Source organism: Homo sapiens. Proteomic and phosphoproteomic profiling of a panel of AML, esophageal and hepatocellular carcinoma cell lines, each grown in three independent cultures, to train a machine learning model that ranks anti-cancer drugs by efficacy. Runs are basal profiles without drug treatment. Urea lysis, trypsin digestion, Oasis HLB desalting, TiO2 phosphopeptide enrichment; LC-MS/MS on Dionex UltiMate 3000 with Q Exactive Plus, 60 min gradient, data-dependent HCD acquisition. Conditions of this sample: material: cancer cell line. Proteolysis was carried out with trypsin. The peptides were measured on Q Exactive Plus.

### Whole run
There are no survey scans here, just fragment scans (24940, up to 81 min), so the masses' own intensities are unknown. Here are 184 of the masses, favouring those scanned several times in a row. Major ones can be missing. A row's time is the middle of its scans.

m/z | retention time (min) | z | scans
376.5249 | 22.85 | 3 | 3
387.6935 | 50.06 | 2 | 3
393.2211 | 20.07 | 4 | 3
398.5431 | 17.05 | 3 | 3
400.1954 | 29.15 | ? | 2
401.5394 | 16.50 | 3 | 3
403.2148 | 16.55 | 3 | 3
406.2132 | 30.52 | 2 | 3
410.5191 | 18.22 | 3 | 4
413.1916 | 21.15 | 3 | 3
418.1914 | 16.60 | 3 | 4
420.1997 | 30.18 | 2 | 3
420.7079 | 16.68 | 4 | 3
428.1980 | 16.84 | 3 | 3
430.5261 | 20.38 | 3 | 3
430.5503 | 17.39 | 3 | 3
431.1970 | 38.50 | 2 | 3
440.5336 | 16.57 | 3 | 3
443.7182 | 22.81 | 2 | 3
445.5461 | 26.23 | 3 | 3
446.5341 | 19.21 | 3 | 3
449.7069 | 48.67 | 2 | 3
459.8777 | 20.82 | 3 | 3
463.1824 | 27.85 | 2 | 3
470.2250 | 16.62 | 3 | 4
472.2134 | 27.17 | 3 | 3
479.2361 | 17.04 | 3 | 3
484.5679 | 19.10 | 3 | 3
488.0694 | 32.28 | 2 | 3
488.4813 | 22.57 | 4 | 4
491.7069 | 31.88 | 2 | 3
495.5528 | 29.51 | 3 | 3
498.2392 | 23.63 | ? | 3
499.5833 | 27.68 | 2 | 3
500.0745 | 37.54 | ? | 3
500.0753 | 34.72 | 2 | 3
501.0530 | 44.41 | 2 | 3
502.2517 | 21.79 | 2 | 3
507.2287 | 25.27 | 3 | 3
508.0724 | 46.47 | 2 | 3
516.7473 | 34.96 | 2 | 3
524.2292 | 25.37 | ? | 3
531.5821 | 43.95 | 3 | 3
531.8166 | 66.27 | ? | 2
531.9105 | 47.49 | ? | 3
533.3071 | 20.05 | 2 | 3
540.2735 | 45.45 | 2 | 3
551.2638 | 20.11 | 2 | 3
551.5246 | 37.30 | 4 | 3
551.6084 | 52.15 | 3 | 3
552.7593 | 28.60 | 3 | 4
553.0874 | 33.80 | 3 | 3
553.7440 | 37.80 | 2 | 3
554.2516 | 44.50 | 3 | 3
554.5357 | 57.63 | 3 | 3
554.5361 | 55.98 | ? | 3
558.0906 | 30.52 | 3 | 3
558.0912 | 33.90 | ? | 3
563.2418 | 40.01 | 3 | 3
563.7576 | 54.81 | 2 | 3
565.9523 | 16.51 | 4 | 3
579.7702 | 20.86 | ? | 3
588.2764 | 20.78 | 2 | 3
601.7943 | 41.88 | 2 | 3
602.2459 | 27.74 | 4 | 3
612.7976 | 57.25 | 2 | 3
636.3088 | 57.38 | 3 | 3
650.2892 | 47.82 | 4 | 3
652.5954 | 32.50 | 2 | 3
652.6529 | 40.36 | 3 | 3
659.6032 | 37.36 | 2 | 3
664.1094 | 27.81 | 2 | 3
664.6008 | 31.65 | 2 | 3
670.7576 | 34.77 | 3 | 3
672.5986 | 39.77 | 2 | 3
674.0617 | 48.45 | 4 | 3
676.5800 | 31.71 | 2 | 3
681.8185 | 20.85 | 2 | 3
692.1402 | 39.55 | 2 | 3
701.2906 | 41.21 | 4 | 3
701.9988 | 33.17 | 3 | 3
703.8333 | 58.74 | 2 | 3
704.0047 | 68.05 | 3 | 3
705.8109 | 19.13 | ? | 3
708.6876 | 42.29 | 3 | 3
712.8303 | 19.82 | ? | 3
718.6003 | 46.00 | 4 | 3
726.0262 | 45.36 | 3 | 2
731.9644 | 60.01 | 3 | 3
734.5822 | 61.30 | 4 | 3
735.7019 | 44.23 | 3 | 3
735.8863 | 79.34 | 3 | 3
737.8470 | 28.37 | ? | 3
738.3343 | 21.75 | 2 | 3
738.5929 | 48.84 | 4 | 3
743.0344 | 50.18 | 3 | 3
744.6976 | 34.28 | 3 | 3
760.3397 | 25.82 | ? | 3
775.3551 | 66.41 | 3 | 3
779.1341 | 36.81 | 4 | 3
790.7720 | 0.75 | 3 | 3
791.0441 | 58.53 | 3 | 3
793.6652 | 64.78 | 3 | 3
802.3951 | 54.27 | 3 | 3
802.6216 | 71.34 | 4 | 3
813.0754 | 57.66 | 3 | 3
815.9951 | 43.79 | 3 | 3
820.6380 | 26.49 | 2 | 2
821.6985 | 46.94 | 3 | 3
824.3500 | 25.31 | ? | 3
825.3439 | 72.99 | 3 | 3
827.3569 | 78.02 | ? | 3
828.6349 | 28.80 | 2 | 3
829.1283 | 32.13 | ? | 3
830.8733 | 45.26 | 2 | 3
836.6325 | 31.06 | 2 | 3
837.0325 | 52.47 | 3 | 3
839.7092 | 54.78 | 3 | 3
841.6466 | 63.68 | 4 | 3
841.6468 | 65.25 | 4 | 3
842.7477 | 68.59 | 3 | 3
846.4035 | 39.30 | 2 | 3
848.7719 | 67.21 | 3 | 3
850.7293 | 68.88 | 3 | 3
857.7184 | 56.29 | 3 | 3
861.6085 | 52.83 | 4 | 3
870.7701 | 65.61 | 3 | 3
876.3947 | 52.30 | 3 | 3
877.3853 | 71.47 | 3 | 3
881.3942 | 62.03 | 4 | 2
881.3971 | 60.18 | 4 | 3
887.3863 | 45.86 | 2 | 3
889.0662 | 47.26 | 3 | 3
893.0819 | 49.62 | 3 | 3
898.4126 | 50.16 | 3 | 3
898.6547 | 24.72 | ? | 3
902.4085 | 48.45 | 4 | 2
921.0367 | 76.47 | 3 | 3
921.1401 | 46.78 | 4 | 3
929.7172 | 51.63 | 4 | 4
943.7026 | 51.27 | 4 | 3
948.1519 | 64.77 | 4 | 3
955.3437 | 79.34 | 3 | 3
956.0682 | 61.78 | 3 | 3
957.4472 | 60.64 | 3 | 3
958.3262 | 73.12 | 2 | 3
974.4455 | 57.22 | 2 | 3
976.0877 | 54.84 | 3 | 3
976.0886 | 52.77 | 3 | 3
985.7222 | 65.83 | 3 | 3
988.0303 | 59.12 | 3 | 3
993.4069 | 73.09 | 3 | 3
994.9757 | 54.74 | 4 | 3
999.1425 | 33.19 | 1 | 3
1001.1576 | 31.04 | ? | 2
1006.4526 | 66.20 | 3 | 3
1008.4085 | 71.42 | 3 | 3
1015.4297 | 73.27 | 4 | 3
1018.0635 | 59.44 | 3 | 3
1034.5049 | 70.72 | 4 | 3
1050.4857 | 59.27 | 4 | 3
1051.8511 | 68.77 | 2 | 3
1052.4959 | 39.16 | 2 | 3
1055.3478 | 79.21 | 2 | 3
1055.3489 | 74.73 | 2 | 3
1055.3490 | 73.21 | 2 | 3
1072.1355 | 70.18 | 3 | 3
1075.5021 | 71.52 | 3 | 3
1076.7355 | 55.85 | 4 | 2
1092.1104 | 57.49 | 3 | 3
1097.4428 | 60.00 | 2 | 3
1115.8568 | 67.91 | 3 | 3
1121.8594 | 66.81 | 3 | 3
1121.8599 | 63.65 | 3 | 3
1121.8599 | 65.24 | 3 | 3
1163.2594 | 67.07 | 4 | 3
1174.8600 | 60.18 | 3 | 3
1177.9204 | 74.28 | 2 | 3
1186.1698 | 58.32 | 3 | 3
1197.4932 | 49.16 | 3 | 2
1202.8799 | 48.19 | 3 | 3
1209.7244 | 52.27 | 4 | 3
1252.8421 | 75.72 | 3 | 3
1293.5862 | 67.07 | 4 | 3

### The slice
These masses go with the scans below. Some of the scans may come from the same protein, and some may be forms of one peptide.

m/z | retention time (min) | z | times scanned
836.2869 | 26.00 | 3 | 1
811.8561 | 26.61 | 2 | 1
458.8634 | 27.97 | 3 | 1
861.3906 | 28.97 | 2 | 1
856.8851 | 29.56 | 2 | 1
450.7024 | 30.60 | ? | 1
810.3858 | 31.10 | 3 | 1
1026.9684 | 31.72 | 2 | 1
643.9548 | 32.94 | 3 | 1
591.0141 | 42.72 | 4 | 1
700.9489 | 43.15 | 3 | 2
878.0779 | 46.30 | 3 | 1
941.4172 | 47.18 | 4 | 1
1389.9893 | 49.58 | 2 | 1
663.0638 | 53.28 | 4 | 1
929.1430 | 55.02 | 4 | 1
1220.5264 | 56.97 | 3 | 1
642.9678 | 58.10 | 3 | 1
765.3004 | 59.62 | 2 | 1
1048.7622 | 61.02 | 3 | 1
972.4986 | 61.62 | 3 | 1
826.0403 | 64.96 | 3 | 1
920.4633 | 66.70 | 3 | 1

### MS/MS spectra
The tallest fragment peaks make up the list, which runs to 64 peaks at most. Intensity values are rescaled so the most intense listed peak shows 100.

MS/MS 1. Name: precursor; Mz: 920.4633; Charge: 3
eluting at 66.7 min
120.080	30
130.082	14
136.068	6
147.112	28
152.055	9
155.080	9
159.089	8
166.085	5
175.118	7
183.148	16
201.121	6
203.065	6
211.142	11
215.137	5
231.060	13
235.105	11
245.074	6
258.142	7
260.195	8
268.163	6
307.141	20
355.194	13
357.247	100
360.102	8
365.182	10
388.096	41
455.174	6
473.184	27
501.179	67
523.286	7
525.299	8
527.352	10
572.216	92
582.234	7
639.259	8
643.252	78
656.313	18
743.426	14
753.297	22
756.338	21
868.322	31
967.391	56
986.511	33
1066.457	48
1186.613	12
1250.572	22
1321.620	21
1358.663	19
Interpretation: SGLPGLSSVDINNFGDSINESEGIPLK, probability 0.90
From: Proliferation marker protein Ki-67 (MKI67, P46013)
Fragment assignments:
120.080: imm F
147.112: y1
258.142: b3
260.195: y2
268.163: internal-GLP
355.194: b4
357.247: y3
525.299: b6
527.352: y5
743.426: y7
986.511: y9
1186.613: y11
1358.663: y13

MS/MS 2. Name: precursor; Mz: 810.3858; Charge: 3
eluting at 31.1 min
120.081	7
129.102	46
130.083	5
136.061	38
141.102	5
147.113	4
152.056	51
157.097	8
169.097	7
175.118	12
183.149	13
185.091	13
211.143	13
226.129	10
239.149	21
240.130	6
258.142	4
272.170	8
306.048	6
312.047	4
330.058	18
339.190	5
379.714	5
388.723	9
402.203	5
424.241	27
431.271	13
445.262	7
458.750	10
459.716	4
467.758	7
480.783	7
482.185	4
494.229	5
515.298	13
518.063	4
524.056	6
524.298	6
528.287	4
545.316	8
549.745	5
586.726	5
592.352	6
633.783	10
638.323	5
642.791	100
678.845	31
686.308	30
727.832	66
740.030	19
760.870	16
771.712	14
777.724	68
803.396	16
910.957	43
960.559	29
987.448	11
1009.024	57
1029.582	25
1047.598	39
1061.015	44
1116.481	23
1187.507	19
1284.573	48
Interpretation: LPPRQPTVASPAES[Phospho]DEENRQK, probability 0.99
From: DNA-binding protein SATB1 (SATB1, Q01826)
Fragment assignments:
129.102: y1-18
141.102: internal-PA-28
147.113: y1
157.097: internal-SP-28
169.097: internal-PA
183.149: a2
185.091: internal-SP
211.143: b2
258.142: y2-17
402.203: y6^2+
431.271: y3
445.262: b8^2+
459.716: y7^2+
480.783: b9^2+
494.229: y8-98^2+
515.298: b10-18^2+
524.298: b10^2+
528.287: y4-17
545.316: y4
592.352: b5
642.791: y11-98^2+
686.308: y12-98^2+
777.724: parent-98^3+
803.396: y6
960.559: b9
987.448: y8-98
1029.582: b10-18
1047.598: b10
1061.015: y19-98^2+
1116.481: y9-98
1187.507: y10-98
1284.573: y11-98

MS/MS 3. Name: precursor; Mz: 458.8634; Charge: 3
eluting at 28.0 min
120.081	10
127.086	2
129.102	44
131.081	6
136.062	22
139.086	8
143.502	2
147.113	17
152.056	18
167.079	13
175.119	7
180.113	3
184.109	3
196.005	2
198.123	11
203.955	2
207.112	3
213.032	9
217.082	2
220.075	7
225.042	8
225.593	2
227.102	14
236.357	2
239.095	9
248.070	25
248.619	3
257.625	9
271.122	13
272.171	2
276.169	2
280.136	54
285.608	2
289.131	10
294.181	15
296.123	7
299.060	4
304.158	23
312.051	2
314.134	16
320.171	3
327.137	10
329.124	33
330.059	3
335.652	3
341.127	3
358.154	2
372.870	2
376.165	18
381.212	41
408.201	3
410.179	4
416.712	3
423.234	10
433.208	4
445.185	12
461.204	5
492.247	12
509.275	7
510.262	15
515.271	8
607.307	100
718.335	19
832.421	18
Interpretation: SC[Carbamidomethyl]KS[Phospho]PQPESFK, probability 0.99
From: Proliferation marker protein Ki-67 (MKI67, P46013)
Fragment assignments:
120.081: imm F
129.102: y1-18
147.113: y1
217.082: internal-ES
220.075: a2
227.102: internal-PE
248.070: b2
276.169: y2-18
289.131: internal-C[Carbamidomethyl]K
294.181: y2
296.123: internal-PES-18
304.158: y5^2+
314.134: internal-PES
335.652: b6-98^2+
358.154: b3-18
376.165: b3
381.212: y3
408.201: y7-17^2+
416.712: y7^2+
445.185: b4-98
461.204: internal-PESF
492.247: y4-18
515.271: y9-98^2+
607.307: y5
718.335: y6-17
832.421: y7

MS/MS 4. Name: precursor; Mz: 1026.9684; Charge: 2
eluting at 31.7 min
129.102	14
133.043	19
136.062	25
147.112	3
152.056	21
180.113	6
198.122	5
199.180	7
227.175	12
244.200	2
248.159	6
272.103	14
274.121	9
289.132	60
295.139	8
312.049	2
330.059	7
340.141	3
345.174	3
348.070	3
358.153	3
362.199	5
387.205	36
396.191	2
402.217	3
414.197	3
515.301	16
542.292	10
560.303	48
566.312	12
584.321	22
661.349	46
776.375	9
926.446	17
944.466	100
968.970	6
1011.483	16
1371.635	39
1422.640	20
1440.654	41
Interpretation: ILC[Carbamidomethyl]KS[Phospho]PQSDPADTPTNTK, probability 0.98
From: Proliferation marker protein Ki-67 (MKI67, P46013)
Fragment assignments:
129.102: y1-18
133.043: imm C(cam)
147.112: y1
199.180: a2
227.175: b2
248.159: y2
274.121: internal-LC[Carbamidomethyl]
289.132: internal-C[Carbamidomethyl]K
345.174: y3-17
362.199: y3
387.205: b3
402.217: internal-LC[Carbamidomethyl]K
414.197: internal-TPTN
515.301: b4
542.292: y5-18
560.303: y5
584.321: b5-98
661.349: y6
776.375: y7
944.466: y9
1011.483: b9-98
1371.635: y13
1440.654: y14-98

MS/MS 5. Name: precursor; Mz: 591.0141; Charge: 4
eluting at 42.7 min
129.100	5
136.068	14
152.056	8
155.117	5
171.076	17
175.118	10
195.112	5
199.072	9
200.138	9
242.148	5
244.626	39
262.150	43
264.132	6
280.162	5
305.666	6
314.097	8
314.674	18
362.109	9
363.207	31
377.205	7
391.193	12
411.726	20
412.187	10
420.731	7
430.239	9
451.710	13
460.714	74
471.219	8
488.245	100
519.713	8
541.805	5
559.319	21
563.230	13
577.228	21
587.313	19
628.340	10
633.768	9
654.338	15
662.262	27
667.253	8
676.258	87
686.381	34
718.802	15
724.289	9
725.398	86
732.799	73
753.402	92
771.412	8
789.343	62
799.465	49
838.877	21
Interpretation: S[Phospho]EDEERENENHLLVVPESR, probability 0.99
From: Cyclin-dependent kinase 11A (CDK11A, Q9UQ88) (or a close relative)
Fragment assignments:
175.118: y1
199.072: b2-98
244.626: y4^2+
262.150: y2
314.097: b3-98
391.193: y3
471.219: y4-17
488.245: y4
587.313: y5
676.258: b11-98^2+
686.381: y6
732.799: b12-98^2+
789.343: b13-98^2+
799.465: y7
838.877: b14-98^2+

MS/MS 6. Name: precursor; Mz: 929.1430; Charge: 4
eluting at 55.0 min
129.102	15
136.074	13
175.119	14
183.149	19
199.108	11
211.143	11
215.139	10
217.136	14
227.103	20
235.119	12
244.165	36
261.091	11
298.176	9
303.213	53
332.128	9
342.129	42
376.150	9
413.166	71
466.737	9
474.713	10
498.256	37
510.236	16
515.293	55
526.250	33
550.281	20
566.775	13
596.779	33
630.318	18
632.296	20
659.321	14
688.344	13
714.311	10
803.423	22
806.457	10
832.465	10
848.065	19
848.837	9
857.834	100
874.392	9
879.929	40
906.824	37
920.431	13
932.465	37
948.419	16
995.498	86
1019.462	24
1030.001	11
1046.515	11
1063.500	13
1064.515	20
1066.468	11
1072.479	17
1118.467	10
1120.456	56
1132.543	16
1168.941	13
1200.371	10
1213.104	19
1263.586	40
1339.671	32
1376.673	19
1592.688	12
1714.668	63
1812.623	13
Interpretation: none found

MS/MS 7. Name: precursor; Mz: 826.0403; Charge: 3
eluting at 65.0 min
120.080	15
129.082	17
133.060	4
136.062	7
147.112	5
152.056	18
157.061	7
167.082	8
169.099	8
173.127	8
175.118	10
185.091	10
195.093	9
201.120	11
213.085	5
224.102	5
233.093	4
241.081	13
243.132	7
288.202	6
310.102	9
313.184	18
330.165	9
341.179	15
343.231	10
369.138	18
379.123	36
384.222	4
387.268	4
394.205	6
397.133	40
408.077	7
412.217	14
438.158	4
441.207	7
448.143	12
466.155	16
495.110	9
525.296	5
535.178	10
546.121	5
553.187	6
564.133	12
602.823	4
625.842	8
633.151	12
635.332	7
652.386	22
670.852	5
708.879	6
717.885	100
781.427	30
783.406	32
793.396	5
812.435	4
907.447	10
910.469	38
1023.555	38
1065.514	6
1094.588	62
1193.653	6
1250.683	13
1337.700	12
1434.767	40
Interpretation: [Gln->pyro-Glu]-QES[Phospho]SSSLEMPSGVALEEGAHVLR, probability 0.95
From: Trafficking protein particle complex subunit 10 (TRAPPC10, P48553)
Fragment assignments:
167.082: internal-PS-18
175.118: y1
185.091: internal-PS
213.085: a2
241.081: b2
243.132: internal-LE
288.202: y2
310.102: b3-98
330.165: internal-SLE
341.179: internal-PSGV
387.268: y3
397.133: b4-98
408.077: b3
412.217: internal-PSGVA
495.110: b4
564.133: b5-18
625.842: y12^2+
652.386: y6
708.879: y14-18^2+
717.885: y14^2+
781.427: y7
783.406: y15^2+
910.469: y8
1023.555: y9
1094.588: y10
1193.653: y11
1250.683: y12
1337.700: y13
1434.767: y14

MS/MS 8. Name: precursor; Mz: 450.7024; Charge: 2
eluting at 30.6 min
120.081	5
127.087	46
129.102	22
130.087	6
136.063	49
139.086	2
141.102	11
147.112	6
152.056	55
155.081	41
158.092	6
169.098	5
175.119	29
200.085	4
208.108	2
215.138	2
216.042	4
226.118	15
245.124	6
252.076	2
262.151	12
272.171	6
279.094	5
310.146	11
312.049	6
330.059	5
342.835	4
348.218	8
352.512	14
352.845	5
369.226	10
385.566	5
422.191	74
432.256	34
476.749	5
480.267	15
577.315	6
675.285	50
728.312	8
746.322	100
Interpretation: GPAY[Phospho]GLSR, probability 0.99
From: Transgelin-2 (TAGLN2, P37802)
Fragment assignments:
127.087: a2
141.102: internal-PA-28
155.081: b2
158.092: y1-17
169.098: internal-PA
175.119: y1
208.108: b3-18
216.042: imm Y(ph)
226.118: b3
245.124: y2-17
262.151: y2
422.191: y7^2+
432.256: y4
675.285: y5
728.312: y6-18
746.322: y6

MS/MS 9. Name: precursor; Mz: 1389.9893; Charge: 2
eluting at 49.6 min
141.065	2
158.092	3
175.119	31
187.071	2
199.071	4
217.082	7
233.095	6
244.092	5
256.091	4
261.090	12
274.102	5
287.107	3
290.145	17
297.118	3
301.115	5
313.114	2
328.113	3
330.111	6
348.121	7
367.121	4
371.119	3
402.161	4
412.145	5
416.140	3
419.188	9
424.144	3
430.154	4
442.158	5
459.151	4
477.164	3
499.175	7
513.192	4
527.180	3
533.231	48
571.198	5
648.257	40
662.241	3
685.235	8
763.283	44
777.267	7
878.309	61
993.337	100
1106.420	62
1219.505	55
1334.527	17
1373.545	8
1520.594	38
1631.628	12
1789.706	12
Interpretation: MESEGGADDS[Phospho]AEEGDLLDDDDNEDR, probability 0.99
From: Heterogeneous nuclear ribonucleoproteins C1/C2 (HNRNPC, P07910)
Fragment assignments:
158.092: y1-17
175.119: y1
187.071: internal-EG
199.071: internal-ES-18
217.082: internal-ES
233.095: a2
244.092: internal-NE
256.091: internal-SEG-18
261.090: b2
274.102: internal-SEG
290.145: y2
301.115: internal-GGAD
330.111: b3-18
348.121: b3
402.161: y3-17
419.188: y3
459.151: b4-18
477.164: b4
533.231: y4
648.257: y5
662.241: b7
763.283: y6
777.267: b8
878.309: y7
993.337: y8
1106.420: y9
1219.505: y10
1334.527: y11
1373.545: y12-18
1520.594: y13
1631.628: y14-18
1789.706: y16-98

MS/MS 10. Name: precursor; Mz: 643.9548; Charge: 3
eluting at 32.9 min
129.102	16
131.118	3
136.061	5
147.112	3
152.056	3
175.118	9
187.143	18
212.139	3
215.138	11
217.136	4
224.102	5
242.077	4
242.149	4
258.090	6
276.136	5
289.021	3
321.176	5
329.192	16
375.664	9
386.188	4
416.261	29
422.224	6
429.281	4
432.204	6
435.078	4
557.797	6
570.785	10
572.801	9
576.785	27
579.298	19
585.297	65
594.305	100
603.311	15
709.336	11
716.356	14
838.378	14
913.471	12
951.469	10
Interpretation: IPC[Carbamidomethyl]KSS[Phospho]PELEDTATSSK, probability 0.70; alternatively IPC[Carbamidomethyl]KS[Phospho]SPELEDTATSSK, probability 0.15
The peaks do not settle the modification site.
From: Proliferation marker protein Ki-67 (MKI67, P46013)
Fragment assignments under the best match:
129.102: y1-18
147.112: y1
321.176: y3
386.188: internal-PC[Carbamidomethyl]K
422.224: y4
594.305: y6
709.336: y7
838.378: y8
951.469: y9

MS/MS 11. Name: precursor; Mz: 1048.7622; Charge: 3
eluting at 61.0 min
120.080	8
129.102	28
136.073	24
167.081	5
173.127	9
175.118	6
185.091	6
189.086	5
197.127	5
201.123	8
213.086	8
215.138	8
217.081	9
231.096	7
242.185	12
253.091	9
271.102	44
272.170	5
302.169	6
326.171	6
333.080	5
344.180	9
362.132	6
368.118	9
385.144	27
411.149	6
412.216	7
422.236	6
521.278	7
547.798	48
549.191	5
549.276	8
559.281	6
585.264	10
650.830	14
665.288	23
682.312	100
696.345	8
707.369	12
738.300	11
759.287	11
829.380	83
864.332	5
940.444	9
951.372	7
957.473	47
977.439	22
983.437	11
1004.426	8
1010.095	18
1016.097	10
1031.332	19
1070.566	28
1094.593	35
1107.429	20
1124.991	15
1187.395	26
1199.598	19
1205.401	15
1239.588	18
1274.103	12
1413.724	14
Interpretation: DTYSDRS[Phospho]GSSS[Phospho]PDSEITELKFPSINHD, probability 0.35; alternatively DTYSDRSGS[Phospho]SS[Phospho]PDSEITELKFPSINHD, probability 0.20; alternatively DTYSDRS[Phospho]GSS[Phospho]SPDSEITELKFPSINHD, probability 0.10; alternatively DTYSDRSGSS[Phospho]S[Phospho]PDSEITELKFPSINHD, probability 0.05; alternatively anything else, probability 0.30
The peaks do not settle the modification site.
From: CTP synthase 1 (CTPS1, P17812), if the peptide is right
Fragment assignments under the best match:
120.080: imm F
136.073: imm Y
167.081: internal-PS-18
173.127: internal-SI-28
185.091: internal-PS
189.086: a2
197.127: internal-IT-18
201.123: internal-SI
213.086: internal-PD
215.138: internal-IT
217.081: b2
231.096: internal-TE
242.185: internal-LK
253.091: y2-18
271.102: y2
326.171: internal-EIT-18
344.180: internal-EIT
362.132: b3-18
368.118: y3-17
385.144: y3
412.216: internal-PSIN
549.276: internal-PSINH
585.264: y5
650.830: y11^2+
665.288: y6-17
682.312: y6
707.369: y12^2+
738.300: b6
829.380: y7
940.444: y8-17
951.372: b9-98
957.473: y8
1016.097: parent-98^3+
1031.332: b9-18
1070.566: y9
1199.598: y10
1205.401: b11-98
1413.724: y12

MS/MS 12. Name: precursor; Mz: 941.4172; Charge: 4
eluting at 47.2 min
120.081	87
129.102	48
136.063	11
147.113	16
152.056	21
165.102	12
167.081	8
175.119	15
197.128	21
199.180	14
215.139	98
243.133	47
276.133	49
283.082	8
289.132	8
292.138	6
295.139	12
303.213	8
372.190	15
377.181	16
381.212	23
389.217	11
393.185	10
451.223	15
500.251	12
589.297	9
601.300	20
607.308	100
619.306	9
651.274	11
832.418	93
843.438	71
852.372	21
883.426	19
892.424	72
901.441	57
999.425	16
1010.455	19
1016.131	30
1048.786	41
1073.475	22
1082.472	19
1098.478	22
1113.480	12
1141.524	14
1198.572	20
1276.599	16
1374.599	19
Relative to scan 3, this peptide measures about 2388.07 Da heavier. Shared peaks include scan 3's y1, y3, y5 and y7.
Interpretation: ELFQTPGHTEESMTDDKITEVSC[Carbamidomethyl]KS[Phospho]PQPESFK, probability 0.90
From: Proliferation marker protein Ki-67 (MKI67, P46013)
Fragment assignments:
120.081: imm F
129.102: y1-18
147.113: y1
215.139: a2
243.133: b2
276.133: internal-FQ
289.132: internal-C[Carbamidomethyl]K
292.138: internal-PGH
372.190: b3-18
377.181: internal-FQT
381.212: y3
389.217: internal-LFQ
393.185: internal-TPGH
451.223: y8-98^2+
500.251: b4-18
589.297: y5-18
601.300: b5-18
607.308: y5
619.306: b5
651.274: internal-PGHTEE
832.418: y7
852.372: b15^2+
892.424: b8-18
901.441: y8-98
999.425: y8
1048.786: y27^3+
1082.472: y28^3+
1198.572: y21-98^2+
1276.599: y11-98

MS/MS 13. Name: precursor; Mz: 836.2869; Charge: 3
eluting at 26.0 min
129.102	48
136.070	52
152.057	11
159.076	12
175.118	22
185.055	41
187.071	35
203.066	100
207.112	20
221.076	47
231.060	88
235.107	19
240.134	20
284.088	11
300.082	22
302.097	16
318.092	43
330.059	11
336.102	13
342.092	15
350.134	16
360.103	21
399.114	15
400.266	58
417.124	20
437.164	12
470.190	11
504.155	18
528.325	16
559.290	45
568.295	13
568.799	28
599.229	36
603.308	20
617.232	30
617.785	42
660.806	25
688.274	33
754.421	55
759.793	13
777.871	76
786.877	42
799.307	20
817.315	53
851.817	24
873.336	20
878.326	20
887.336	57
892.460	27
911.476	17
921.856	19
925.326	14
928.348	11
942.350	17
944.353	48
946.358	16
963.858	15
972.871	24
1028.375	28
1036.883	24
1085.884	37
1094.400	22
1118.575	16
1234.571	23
Interpretation: DDEKEAEEGEDDRDS[Phospho]ANGEDDS, probability 0.99
From: Heterogeneous nuclear ribonucleoproteins C1/C2 (HNRNPC, P07910)
Fragment assignments:
203.066: a2
221.076: y2
231.060: b2
284.088: internal-GED-18
302.097: internal-GED
318.092: y3-18
336.102: y3
342.092: b3-18
360.103: b3
417.124: internal-GEDD
470.190: b4-18
504.155: y5-18
599.229: b5-18
617.232: b5
688.274: b6
759.793: b13^2+
799.307: b7-18
817.315: b7
851.817: b15-98^2+
887.336: b16-98^2+
928.348: b8-18
944.353: b17-98^2+
946.358: b8
972.871: b18-98^2+

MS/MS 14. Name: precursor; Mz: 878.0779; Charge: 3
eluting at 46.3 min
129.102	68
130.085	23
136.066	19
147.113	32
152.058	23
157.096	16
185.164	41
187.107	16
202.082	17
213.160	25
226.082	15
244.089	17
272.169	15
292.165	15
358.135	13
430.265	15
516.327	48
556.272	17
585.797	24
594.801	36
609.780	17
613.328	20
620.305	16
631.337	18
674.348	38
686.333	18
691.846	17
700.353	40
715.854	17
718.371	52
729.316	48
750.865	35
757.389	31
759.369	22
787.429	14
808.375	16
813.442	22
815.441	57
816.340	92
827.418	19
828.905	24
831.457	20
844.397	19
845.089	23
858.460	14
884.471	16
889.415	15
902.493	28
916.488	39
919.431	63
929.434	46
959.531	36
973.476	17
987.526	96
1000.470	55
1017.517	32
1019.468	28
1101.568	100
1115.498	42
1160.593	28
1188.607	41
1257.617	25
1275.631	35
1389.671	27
Interpretation: VLFRPSDTANSSNQDALSSNT[Phospho]SLK, probability 0.50; alternatively VLFRPSDTANSSNQDALSSNTS[Phospho]LK, probability 0.50
The peaks do not settle the modification site.
From: ER membrane protein complex subunit 5 (MMGT1, Q8N4V1)
Fragment assignments under the best match:
129.102: y1-18
130.085: y1-17
147.113: y1
185.164: a2
202.082: internal-NS
213.160: b2
358.135: internal-NQD
430.265: y4-98
516.327: b4
585.797: b11-18^2+
594.801: b11^2+
631.337: y6-98
686.333: b13-18^2+
718.371: y7-98
729.316: y6
759.369: b14^2+
808.375: b15-17^2+
815.441: b7
831.457: y8-98
902.493: y9-98
916.488: b8
929.434: y8
959.531: a9
987.526: b9
1000.470: y9
1017.517: y10-98
1101.568: b10
1115.498: y10
1188.607: b11
1257.617: b12-18
1275.631: b12
1389.671: b13

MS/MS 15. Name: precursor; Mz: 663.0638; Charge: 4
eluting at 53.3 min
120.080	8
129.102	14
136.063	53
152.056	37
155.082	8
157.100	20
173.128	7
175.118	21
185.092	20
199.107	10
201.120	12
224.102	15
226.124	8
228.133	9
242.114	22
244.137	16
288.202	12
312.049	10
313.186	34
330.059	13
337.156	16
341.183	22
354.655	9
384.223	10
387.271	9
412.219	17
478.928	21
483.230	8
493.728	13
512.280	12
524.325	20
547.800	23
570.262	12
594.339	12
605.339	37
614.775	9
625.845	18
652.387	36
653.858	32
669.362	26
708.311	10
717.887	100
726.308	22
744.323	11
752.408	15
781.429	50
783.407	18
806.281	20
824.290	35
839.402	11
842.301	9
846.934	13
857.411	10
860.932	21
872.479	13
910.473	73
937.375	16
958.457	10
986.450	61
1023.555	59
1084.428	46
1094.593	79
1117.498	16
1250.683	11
Against scan 7, the neutral mass is about 173.13 Da heavier. Shared peaks include scan 7's y7, y8, y9, y10, y12, y12^2+, y14^2+ and y15^2+.
Interpretation: RQES[Phospho]SSSLEMPSGVALEEGAHVLR, probability 0.50; alternatively RQESS[Phospho]SSLEMPSGVALEEGAHVLR, probability 0.35; alternatively RQESSS[Phospho]SLEMPSGVALEEGAHVLR, probability 0.10
The peaks do not settle the modification site.
From: Trafficking protein particle complex subunit 10 (TRAPPC10, P48553)
Fragment assignments under the best match:
175.118: y1
185.092: internal-PS
224.102: internal-PSG-18
228.133: internal-GVA
242.114: internal-PSG
288.202: y2
341.183: internal-PSGV
387.271: y3
412.219: internal-PSGVA
478.928: y14^3+
483.230: b4-98
493.728: b9-98^2+
512.280: y9^2+
524.325: y4
547.800: y10^2+
570.262: b5-98
625.845: y12^2+
652.387: y6
669.362: y13^2+
717.887: y14^2+
744.323: b7-98
781.429: y7
783.407: y15^2+
824.290: b7-18
842.301: b7
857.411: b8-98
910.473: y8
937.375: b8-18
986.450: b9-98
1023.555: y9
1084.428: b9
1094.593: y10
1117.498: b10-98
1250.683: y12

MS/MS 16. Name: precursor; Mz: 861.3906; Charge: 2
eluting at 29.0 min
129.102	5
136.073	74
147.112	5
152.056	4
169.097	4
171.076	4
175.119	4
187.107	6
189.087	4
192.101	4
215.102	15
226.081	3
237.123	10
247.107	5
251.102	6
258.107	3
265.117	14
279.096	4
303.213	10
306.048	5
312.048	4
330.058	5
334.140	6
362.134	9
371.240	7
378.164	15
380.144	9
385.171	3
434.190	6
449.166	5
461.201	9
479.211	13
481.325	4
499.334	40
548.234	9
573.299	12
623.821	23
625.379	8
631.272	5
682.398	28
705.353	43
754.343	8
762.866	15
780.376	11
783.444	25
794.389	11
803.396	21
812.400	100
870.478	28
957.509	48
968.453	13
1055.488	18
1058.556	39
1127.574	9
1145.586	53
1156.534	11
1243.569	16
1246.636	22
Interpretation: VDYTSTSSTGGS[Phospho]PVRK, probability 0.99
From: E3 ubiquitin-protein ligase RBBP6 (RBBP6, Q7Z6E9)
Fragment assignments:
129.102: y1-18
136.073: imm Y
147.112: y1
171.076: internal-TS-18
187.107: a2
189.087: internal-TS
215.102: b2
237.123: internal-YT-28
247.107: internal-YT-18
251.102: internal-DY-28
265.117: internal-YT
279.096: internal-DY
303.213: y2
362.134: internal-DYT-18
378.164: b3
380.144: internal-DYT
461.201: b4-18
479.211: b4
481.325: y4-18
499.334: y4
548.234: b5-18
573.299: y12-98^2+
623.821: y13-98^2+
625.379: y6-98
682.398: y7-98
754.343: y14^2+
762.866: y15-98^2+
780.376: y7
783.444: y8-98
812.400: parent-98^2+
870.478: y9-98
957.509: y10-98
968.453: y9
1055.488: y10
1058.556: y11-98
1145.586: y12-98
1156.534: y11
1243.569: y12
1246.636: y13-98

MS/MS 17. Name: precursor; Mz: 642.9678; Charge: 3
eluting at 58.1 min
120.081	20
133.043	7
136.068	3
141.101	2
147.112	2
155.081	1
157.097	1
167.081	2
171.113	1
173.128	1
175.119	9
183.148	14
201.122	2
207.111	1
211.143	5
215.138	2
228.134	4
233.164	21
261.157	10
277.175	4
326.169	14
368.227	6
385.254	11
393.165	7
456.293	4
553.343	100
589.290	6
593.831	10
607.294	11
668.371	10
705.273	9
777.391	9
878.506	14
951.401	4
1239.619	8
Interpretation: S[Phospho]WHLTPSC[Carbamidomethyl]PLDPAPLR, probability 0.60; alternatively SWHLT[Phospho]PSC[Carbamidomethyl]PLDPAPLR, probability 0.40
The peaks do not settle the modification site.
From: Interleukin-1 receptor-associated kinase 1 (IRAK1, P51617)
Fragment assignments under the best match:
133.043: imm C(cam)
175.119: y1
183.148: internal-PL-28
211.143: internal-PL
215.138: internal-LT
277.175: y5^2+
326.169: internal-PLD
368.227: y3-17
385.254: y3
393.165: b3-98
456.293: y4
553.343: y5
607.294: b5-98
668.371: y6
705.273: b5
878.506: y8

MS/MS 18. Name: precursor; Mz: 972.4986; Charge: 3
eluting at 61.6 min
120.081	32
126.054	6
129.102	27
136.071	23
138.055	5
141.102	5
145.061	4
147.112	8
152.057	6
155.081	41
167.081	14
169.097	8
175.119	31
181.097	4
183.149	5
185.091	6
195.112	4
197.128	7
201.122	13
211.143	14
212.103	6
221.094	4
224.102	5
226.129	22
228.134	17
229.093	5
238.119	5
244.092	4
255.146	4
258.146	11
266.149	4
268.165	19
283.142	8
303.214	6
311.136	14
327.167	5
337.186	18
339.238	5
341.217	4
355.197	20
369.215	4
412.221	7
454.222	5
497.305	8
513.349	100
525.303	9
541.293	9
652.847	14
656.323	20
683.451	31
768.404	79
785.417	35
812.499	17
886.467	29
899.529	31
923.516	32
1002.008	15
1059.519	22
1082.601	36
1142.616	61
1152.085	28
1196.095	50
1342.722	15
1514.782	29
Compared with scan 1, the neutral mass is about 156.11 Da heavier. Recurring here: scan 1's b3, b4 and b6. Moved by the same mass: that scan's y1 to 303.214 (y2 here), y3 to 513.349 (y4 here), y5 to 683.451 (y6 here), y7 to 899.529 (y8 here), y9 to 1142.616 (y10 here).
Interpretation: SGLPGLSSVDINNFGDSINESEGIPLKR, probability 0.99
From: Proliferation marker protein Ki-67 (MKI67, P46013)
Fragment assignments:
120.081: imm F
145.061: b2
155.081: internal-PG
175.119: y1
183.149: internal-LP-28
201.122: internal-LS
211.143: internal-LP
228.134: internal-IN
229.093: internal-NN
244.092: internal-NE
258.146: b3
268.165: internal-GLP
303.214: y2
337.186: b4-18
339.238: internal-PLK
355.197: b4
412.221: b5
497.305: a6
513.349: y4
525.303: b6
683.451: y6
812.499: y7
899.529: y8
1002.008: y18^2+
1059.519: y19^2+
1142.616: y10
1196.095: y22^2+
1342.722: y12
1514.782: y14

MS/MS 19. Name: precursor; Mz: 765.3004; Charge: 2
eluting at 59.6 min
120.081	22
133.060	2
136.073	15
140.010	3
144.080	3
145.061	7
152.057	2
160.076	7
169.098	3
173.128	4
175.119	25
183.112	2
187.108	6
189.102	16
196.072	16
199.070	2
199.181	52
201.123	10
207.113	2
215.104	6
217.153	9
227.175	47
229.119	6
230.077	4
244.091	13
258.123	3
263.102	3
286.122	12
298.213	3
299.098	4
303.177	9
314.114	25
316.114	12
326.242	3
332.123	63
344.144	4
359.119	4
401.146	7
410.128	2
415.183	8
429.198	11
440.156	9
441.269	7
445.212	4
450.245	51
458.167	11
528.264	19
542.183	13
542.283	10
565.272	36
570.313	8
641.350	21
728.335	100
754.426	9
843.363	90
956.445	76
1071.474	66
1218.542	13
Interpretation: GSS[Phospho]FDLDYDFQR, probability 0.95; alternatively GS[Phospho]SFDLDYDFQR, probability 0.05
The peaks do not settle the modification site.
From: a variant or close relative of Heterogeneous nuclear ribonucleoproteins C1/C2 (HNRNPC, P07910)
Fragment assignments under the best match:
120.081: imm F
145.061: b2
175.119: y1
201.123: internal-DL-28
229.119: internal-DL
263.102: internal-FD
303.177: y2
344.144: internal-DLD
450.245: y3
565.272: y4
728.335: y5
843.363: y6
956.445: y7
1071.474: y8
1218.542: y9

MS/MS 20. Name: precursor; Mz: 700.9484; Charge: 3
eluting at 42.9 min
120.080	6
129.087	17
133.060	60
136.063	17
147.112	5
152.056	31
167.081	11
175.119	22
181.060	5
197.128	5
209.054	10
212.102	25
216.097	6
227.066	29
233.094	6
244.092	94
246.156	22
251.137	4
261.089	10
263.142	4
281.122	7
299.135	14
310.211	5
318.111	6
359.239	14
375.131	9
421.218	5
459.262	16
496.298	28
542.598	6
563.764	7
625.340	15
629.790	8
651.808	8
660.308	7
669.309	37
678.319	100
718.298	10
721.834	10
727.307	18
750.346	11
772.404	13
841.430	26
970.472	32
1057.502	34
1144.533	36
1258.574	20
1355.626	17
Interpretation: DQMEGSPNSSES[Phospho]FEHIAR, probability 0.99
From: Protein PRRC2C (PRRC2C, Q9Y520)
Fragment assignments:
120.080: imm F
175.119: y1
212.102: internal-PN
216.097: a2
227.066: b2-17
233.094: internal-ME-28
244.092: b2
246.156: y2
261.089: internal-ME
281.122: internal-SPN-18
299.135: internal-SPN
318.111: internal-MEG
359.239: y3
375.131: b3
421.218: y7-98^2+
496.298: y4
625.340: y5
629.790: y11-98^2+
678.319: y12-98^2+
718.298: y12-18^2+
721.834: y13-98^2+
727.307: y12^2+
750.346: y14-98^2+
772.404: y6
841.430: y7-98
970.472: y8-98
1057.502: y9-98
1144.533: y10-98
1258.574: y11-98
1355.626: y12-98

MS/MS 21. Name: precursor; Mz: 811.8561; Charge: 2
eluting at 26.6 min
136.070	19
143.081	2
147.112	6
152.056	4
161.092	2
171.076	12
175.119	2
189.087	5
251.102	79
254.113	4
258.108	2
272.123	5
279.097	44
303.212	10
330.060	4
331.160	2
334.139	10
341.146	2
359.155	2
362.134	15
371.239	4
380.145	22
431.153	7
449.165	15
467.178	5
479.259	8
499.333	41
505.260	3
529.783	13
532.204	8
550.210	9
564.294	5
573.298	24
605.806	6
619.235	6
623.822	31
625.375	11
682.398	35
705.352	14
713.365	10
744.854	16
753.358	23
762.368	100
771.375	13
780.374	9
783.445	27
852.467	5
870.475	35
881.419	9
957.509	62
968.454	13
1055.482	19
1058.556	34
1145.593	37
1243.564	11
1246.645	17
Against scan 16, this peptide measures about 99.07 Da lighter. The peaks in common include that scan's y1, y2, y4, y7, y9, y10 and y12. Moved by the same mass: scan 16's b3 to 279.097 (b2 here), b4 to 380.145 (b3 here).
Interpretation: DYTSTSSTGGS[Phospho]PVRK, probability 0.99
From: E3 ubiquitin-protein ligase RBBP6 (RBBP6, Q7Z6E9)
Fragment assignments:
147.112: y1
161.092: internal-TS-28
171.076: internal-TS-18
189.087: internal-TS
251.102: a2
279.097: b2
303.212: y2
362.134: b3-18
380.145: b3
449.165: b4-18
467.178: b4
479.259: y10-98^2+
499.333: y4
529.783: y11-98^2+
550.210: b5-18
573.298: y12-98^2+
623.822: y13-98^2+
625.375: y6-98
682.398: y7-98
762.368: y7-18
780.374: y7
783.445: y8-98
870.475: y9-98
881.419: y8
957.509: y10-98
968.454: y9
1055.482: y10
1058.556: y11-98
1145.593: y12-98
1243.564: y12
1246.645: y13-98

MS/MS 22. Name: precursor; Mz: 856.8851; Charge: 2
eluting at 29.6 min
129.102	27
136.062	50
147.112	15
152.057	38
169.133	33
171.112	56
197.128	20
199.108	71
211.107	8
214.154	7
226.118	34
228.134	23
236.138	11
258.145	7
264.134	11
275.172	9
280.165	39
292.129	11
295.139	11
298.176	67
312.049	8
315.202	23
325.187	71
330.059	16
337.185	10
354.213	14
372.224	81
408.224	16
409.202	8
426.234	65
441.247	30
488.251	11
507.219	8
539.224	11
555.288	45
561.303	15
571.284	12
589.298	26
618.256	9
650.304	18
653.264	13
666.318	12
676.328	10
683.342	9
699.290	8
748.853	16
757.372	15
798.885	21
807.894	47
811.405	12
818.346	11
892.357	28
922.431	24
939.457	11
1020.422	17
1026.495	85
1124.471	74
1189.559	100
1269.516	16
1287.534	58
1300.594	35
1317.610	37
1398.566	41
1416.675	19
Interpretation: TPVQYSQQQNS[Phospho]PQK, probability 0.99
From: Proliferation marker protein Ki-67 (MKI67, P46013)
Fragment assignments:
129.102: y1-18
147.112: y1
169.133: internal-PV-28
171.112: a2
197.128: internal-PV
199.108: b2
226.118: internal-PQ
228.134: internal-VQ
258.145: y2-17
264.134: internal-QY-28
275.172: y2
280.165: b3-18
292.129: internal-QY
298.176: b3
325.187: internal-PVQ
354.213: y3-18
372.224: y3
408.224: b4-18
426.234: b4
441.247: y4-98
488.251: internal-PVQY
507.219: internal-QYSQ
539.224: y4
555.288: y5-98
561.303: a5
571.284: b5-18
589.298: b5
653.264: y5
676.328: b6
683.342: y6-98
699.290: y11-18^2+
757.372: y13-98^2+
807.894: parent-98^2+
811.405: y7-98
892.357: y7-17
939.457: y8-98
1020.422: y8-17
1026.495: y9-98
1124.471: y9
1189.559: y10-98
1269.516: y10-18
1287.534: y10
1317.610: y11-98
1398.566: y11-17
1416.675: y12-98

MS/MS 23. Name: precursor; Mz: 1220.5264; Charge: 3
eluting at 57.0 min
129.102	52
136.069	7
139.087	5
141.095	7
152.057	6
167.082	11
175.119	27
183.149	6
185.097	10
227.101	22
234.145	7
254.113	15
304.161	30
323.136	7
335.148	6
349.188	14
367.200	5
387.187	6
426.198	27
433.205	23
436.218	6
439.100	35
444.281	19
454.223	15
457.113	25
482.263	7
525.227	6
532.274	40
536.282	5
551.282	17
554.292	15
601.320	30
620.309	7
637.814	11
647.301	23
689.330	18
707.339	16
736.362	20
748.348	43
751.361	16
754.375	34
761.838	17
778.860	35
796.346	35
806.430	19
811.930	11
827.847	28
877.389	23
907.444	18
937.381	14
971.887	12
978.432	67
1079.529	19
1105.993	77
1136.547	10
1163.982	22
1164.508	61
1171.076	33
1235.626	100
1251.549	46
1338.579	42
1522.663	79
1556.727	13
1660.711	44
Interpretation: EAKPGAAEPEVGVPSSLS[Phospho]PSS[Phospho]PSSSWTETDVEER, probability 0.85; alternatively EAKPGAAEPEVGVPS[Phospho]SLSPSS[Phospho]PSSSWTETDVEER, probability 0.05
The peaks do not settle the modification site.
From: 2',5'-phosphodiesterase 12 (PDE12, Q6L8Q7)
Fragment assignments under the best match:
175.119: y1
227.101: internal-EP
304.161: y2
426.198: internal-PGAAE
433.205: y3
482.263: internal-PEVGV
532.274: y4
536.282: b6-18
554.292: b6
647.301: y5
736.362: b8-18
748.348: y6
754.375: b8
761.838: y13^2+
796.346: y14-98^2+
877.389: y7
937.381: y16^2+
971.887: y17-98^2+
978.432: y8
1079.529: b11
1136.547: b12
1163.982: y21-98^2+
1164.508: y9
1235.626: b13
1251.549: y10
1338.579: y11
1522.663: y13

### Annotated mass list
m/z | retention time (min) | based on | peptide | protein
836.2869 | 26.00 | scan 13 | DDEKEAEEGEDDRDS[Phospho]ANGEDDS | HNRNPC
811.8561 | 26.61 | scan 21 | DYTSTSSTGGS[Phospho]PVRK | RBBP6
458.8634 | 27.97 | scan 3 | SC[Carbamidomethyl]KS[Phospho]PQPESFK | MKI67
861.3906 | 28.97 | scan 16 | VDYTSTSSTGGS[Phospho]PVRK | RBBP6
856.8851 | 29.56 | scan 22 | TPVQYSQQQNS[Phospho]PQK | MKI67
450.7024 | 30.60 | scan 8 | GPAY[Phospho]GLSR | TAGLN2
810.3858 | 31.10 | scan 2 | LPPRQPTVASPAES[Phospho]DEENRQK | SATB1
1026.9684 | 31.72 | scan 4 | ILC[Carbamidomethyl]KS[Phospho]PQSDPADTPTNTK | MKI67
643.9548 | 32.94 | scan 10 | IPC[Carbamidomethyl]KSS[Phospho]PELEDTATSSK (site uncertain) | MKI67
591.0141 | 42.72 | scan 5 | S[Phospho]EDEERENENHLLVVPESR | CDK11A (or a close relative)
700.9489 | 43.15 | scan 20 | DQMEGSPNSSES[Phospho]FEHIAR | PRRC2C
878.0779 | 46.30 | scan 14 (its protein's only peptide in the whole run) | VLFRPSDTANSSNQDALSSNT[Phospho]SLK (site uncertain) | MMGT1 (rests on one peptide)
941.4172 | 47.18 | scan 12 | ELFQTPGHTEESMTDDKITEVSC[Carbamidomethyl]KS[Phospho]PQPESFK | MKI67
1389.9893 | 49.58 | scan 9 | MESEGGADDS[Phospho]AEEGDLLDDDDNEDR | HNRNPC
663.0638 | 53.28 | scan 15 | RQES[Phospho]SSSLEMPSGVALEEGAHVLR (site uncertain) | TRAPPC10
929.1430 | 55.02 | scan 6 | unknown | -
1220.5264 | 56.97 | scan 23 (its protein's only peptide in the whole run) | EAKPGAAEPEVGVPSSLS[Phospho]PSS[Phospho]PSSSWTETDVEER (site uncertain) | PDE12 (rests on one peptide)
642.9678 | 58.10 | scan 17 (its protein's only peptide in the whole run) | S[Phospho]WHLTPSC[Carbamidomethyl]PLDPAPLR (site uncertain) | IRAK1 (rests on one peptide)
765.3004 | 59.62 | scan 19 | GSS[Phospho]FDLDYDFQR (site uncertain) | a variant or close relative of HNRNPC
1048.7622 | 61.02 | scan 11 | DTYSDRS[Phospho]GSSS[Phospho]PDSEITELKFPSINHD (only a guess) | CTPS1, if the peptide is right
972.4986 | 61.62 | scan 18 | SGLPGLSSVDINNFGDSINESEGIPLKR | MKI67
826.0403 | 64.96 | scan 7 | [Gln->pyro-Glu]-QES[Phospho]SSSLEMPSGVALEEGAHVLR | TRAPPC10
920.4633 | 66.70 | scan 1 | SGLPGLSSVDINNFGDSINESEGIPLK | MKI67

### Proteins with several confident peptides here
- Scans 1, 3, 4, 10, 12, 18 and 22: 7 peptides of Proliferation marker protein Ki-67 (MKI67, P46013). These scans cover residues 347-360, 476-503, 1857-1874, 2442-2473 and 2823-2839 of its 3256 residues.
- Scans 7 and 15: 2 peptides of Trafficking protein particle complex subunit 10 (TRAPPC10, P48553). These scans cover residues 705-728 of its 1259 residues.
- Scans 9, 13 and 19: 3 peptides of Heterogeneous nuclear ribonucleoproteins C1/C2 (HNRNPC, P07910) or of its close relatives.
- Scans 16 and 21: 2 peptides of E3 ubiquitin-protein ligase RBBP6 (RBBP6, Q7Z6E9). These scans cover residues 1266-1281 of its 1792 residues.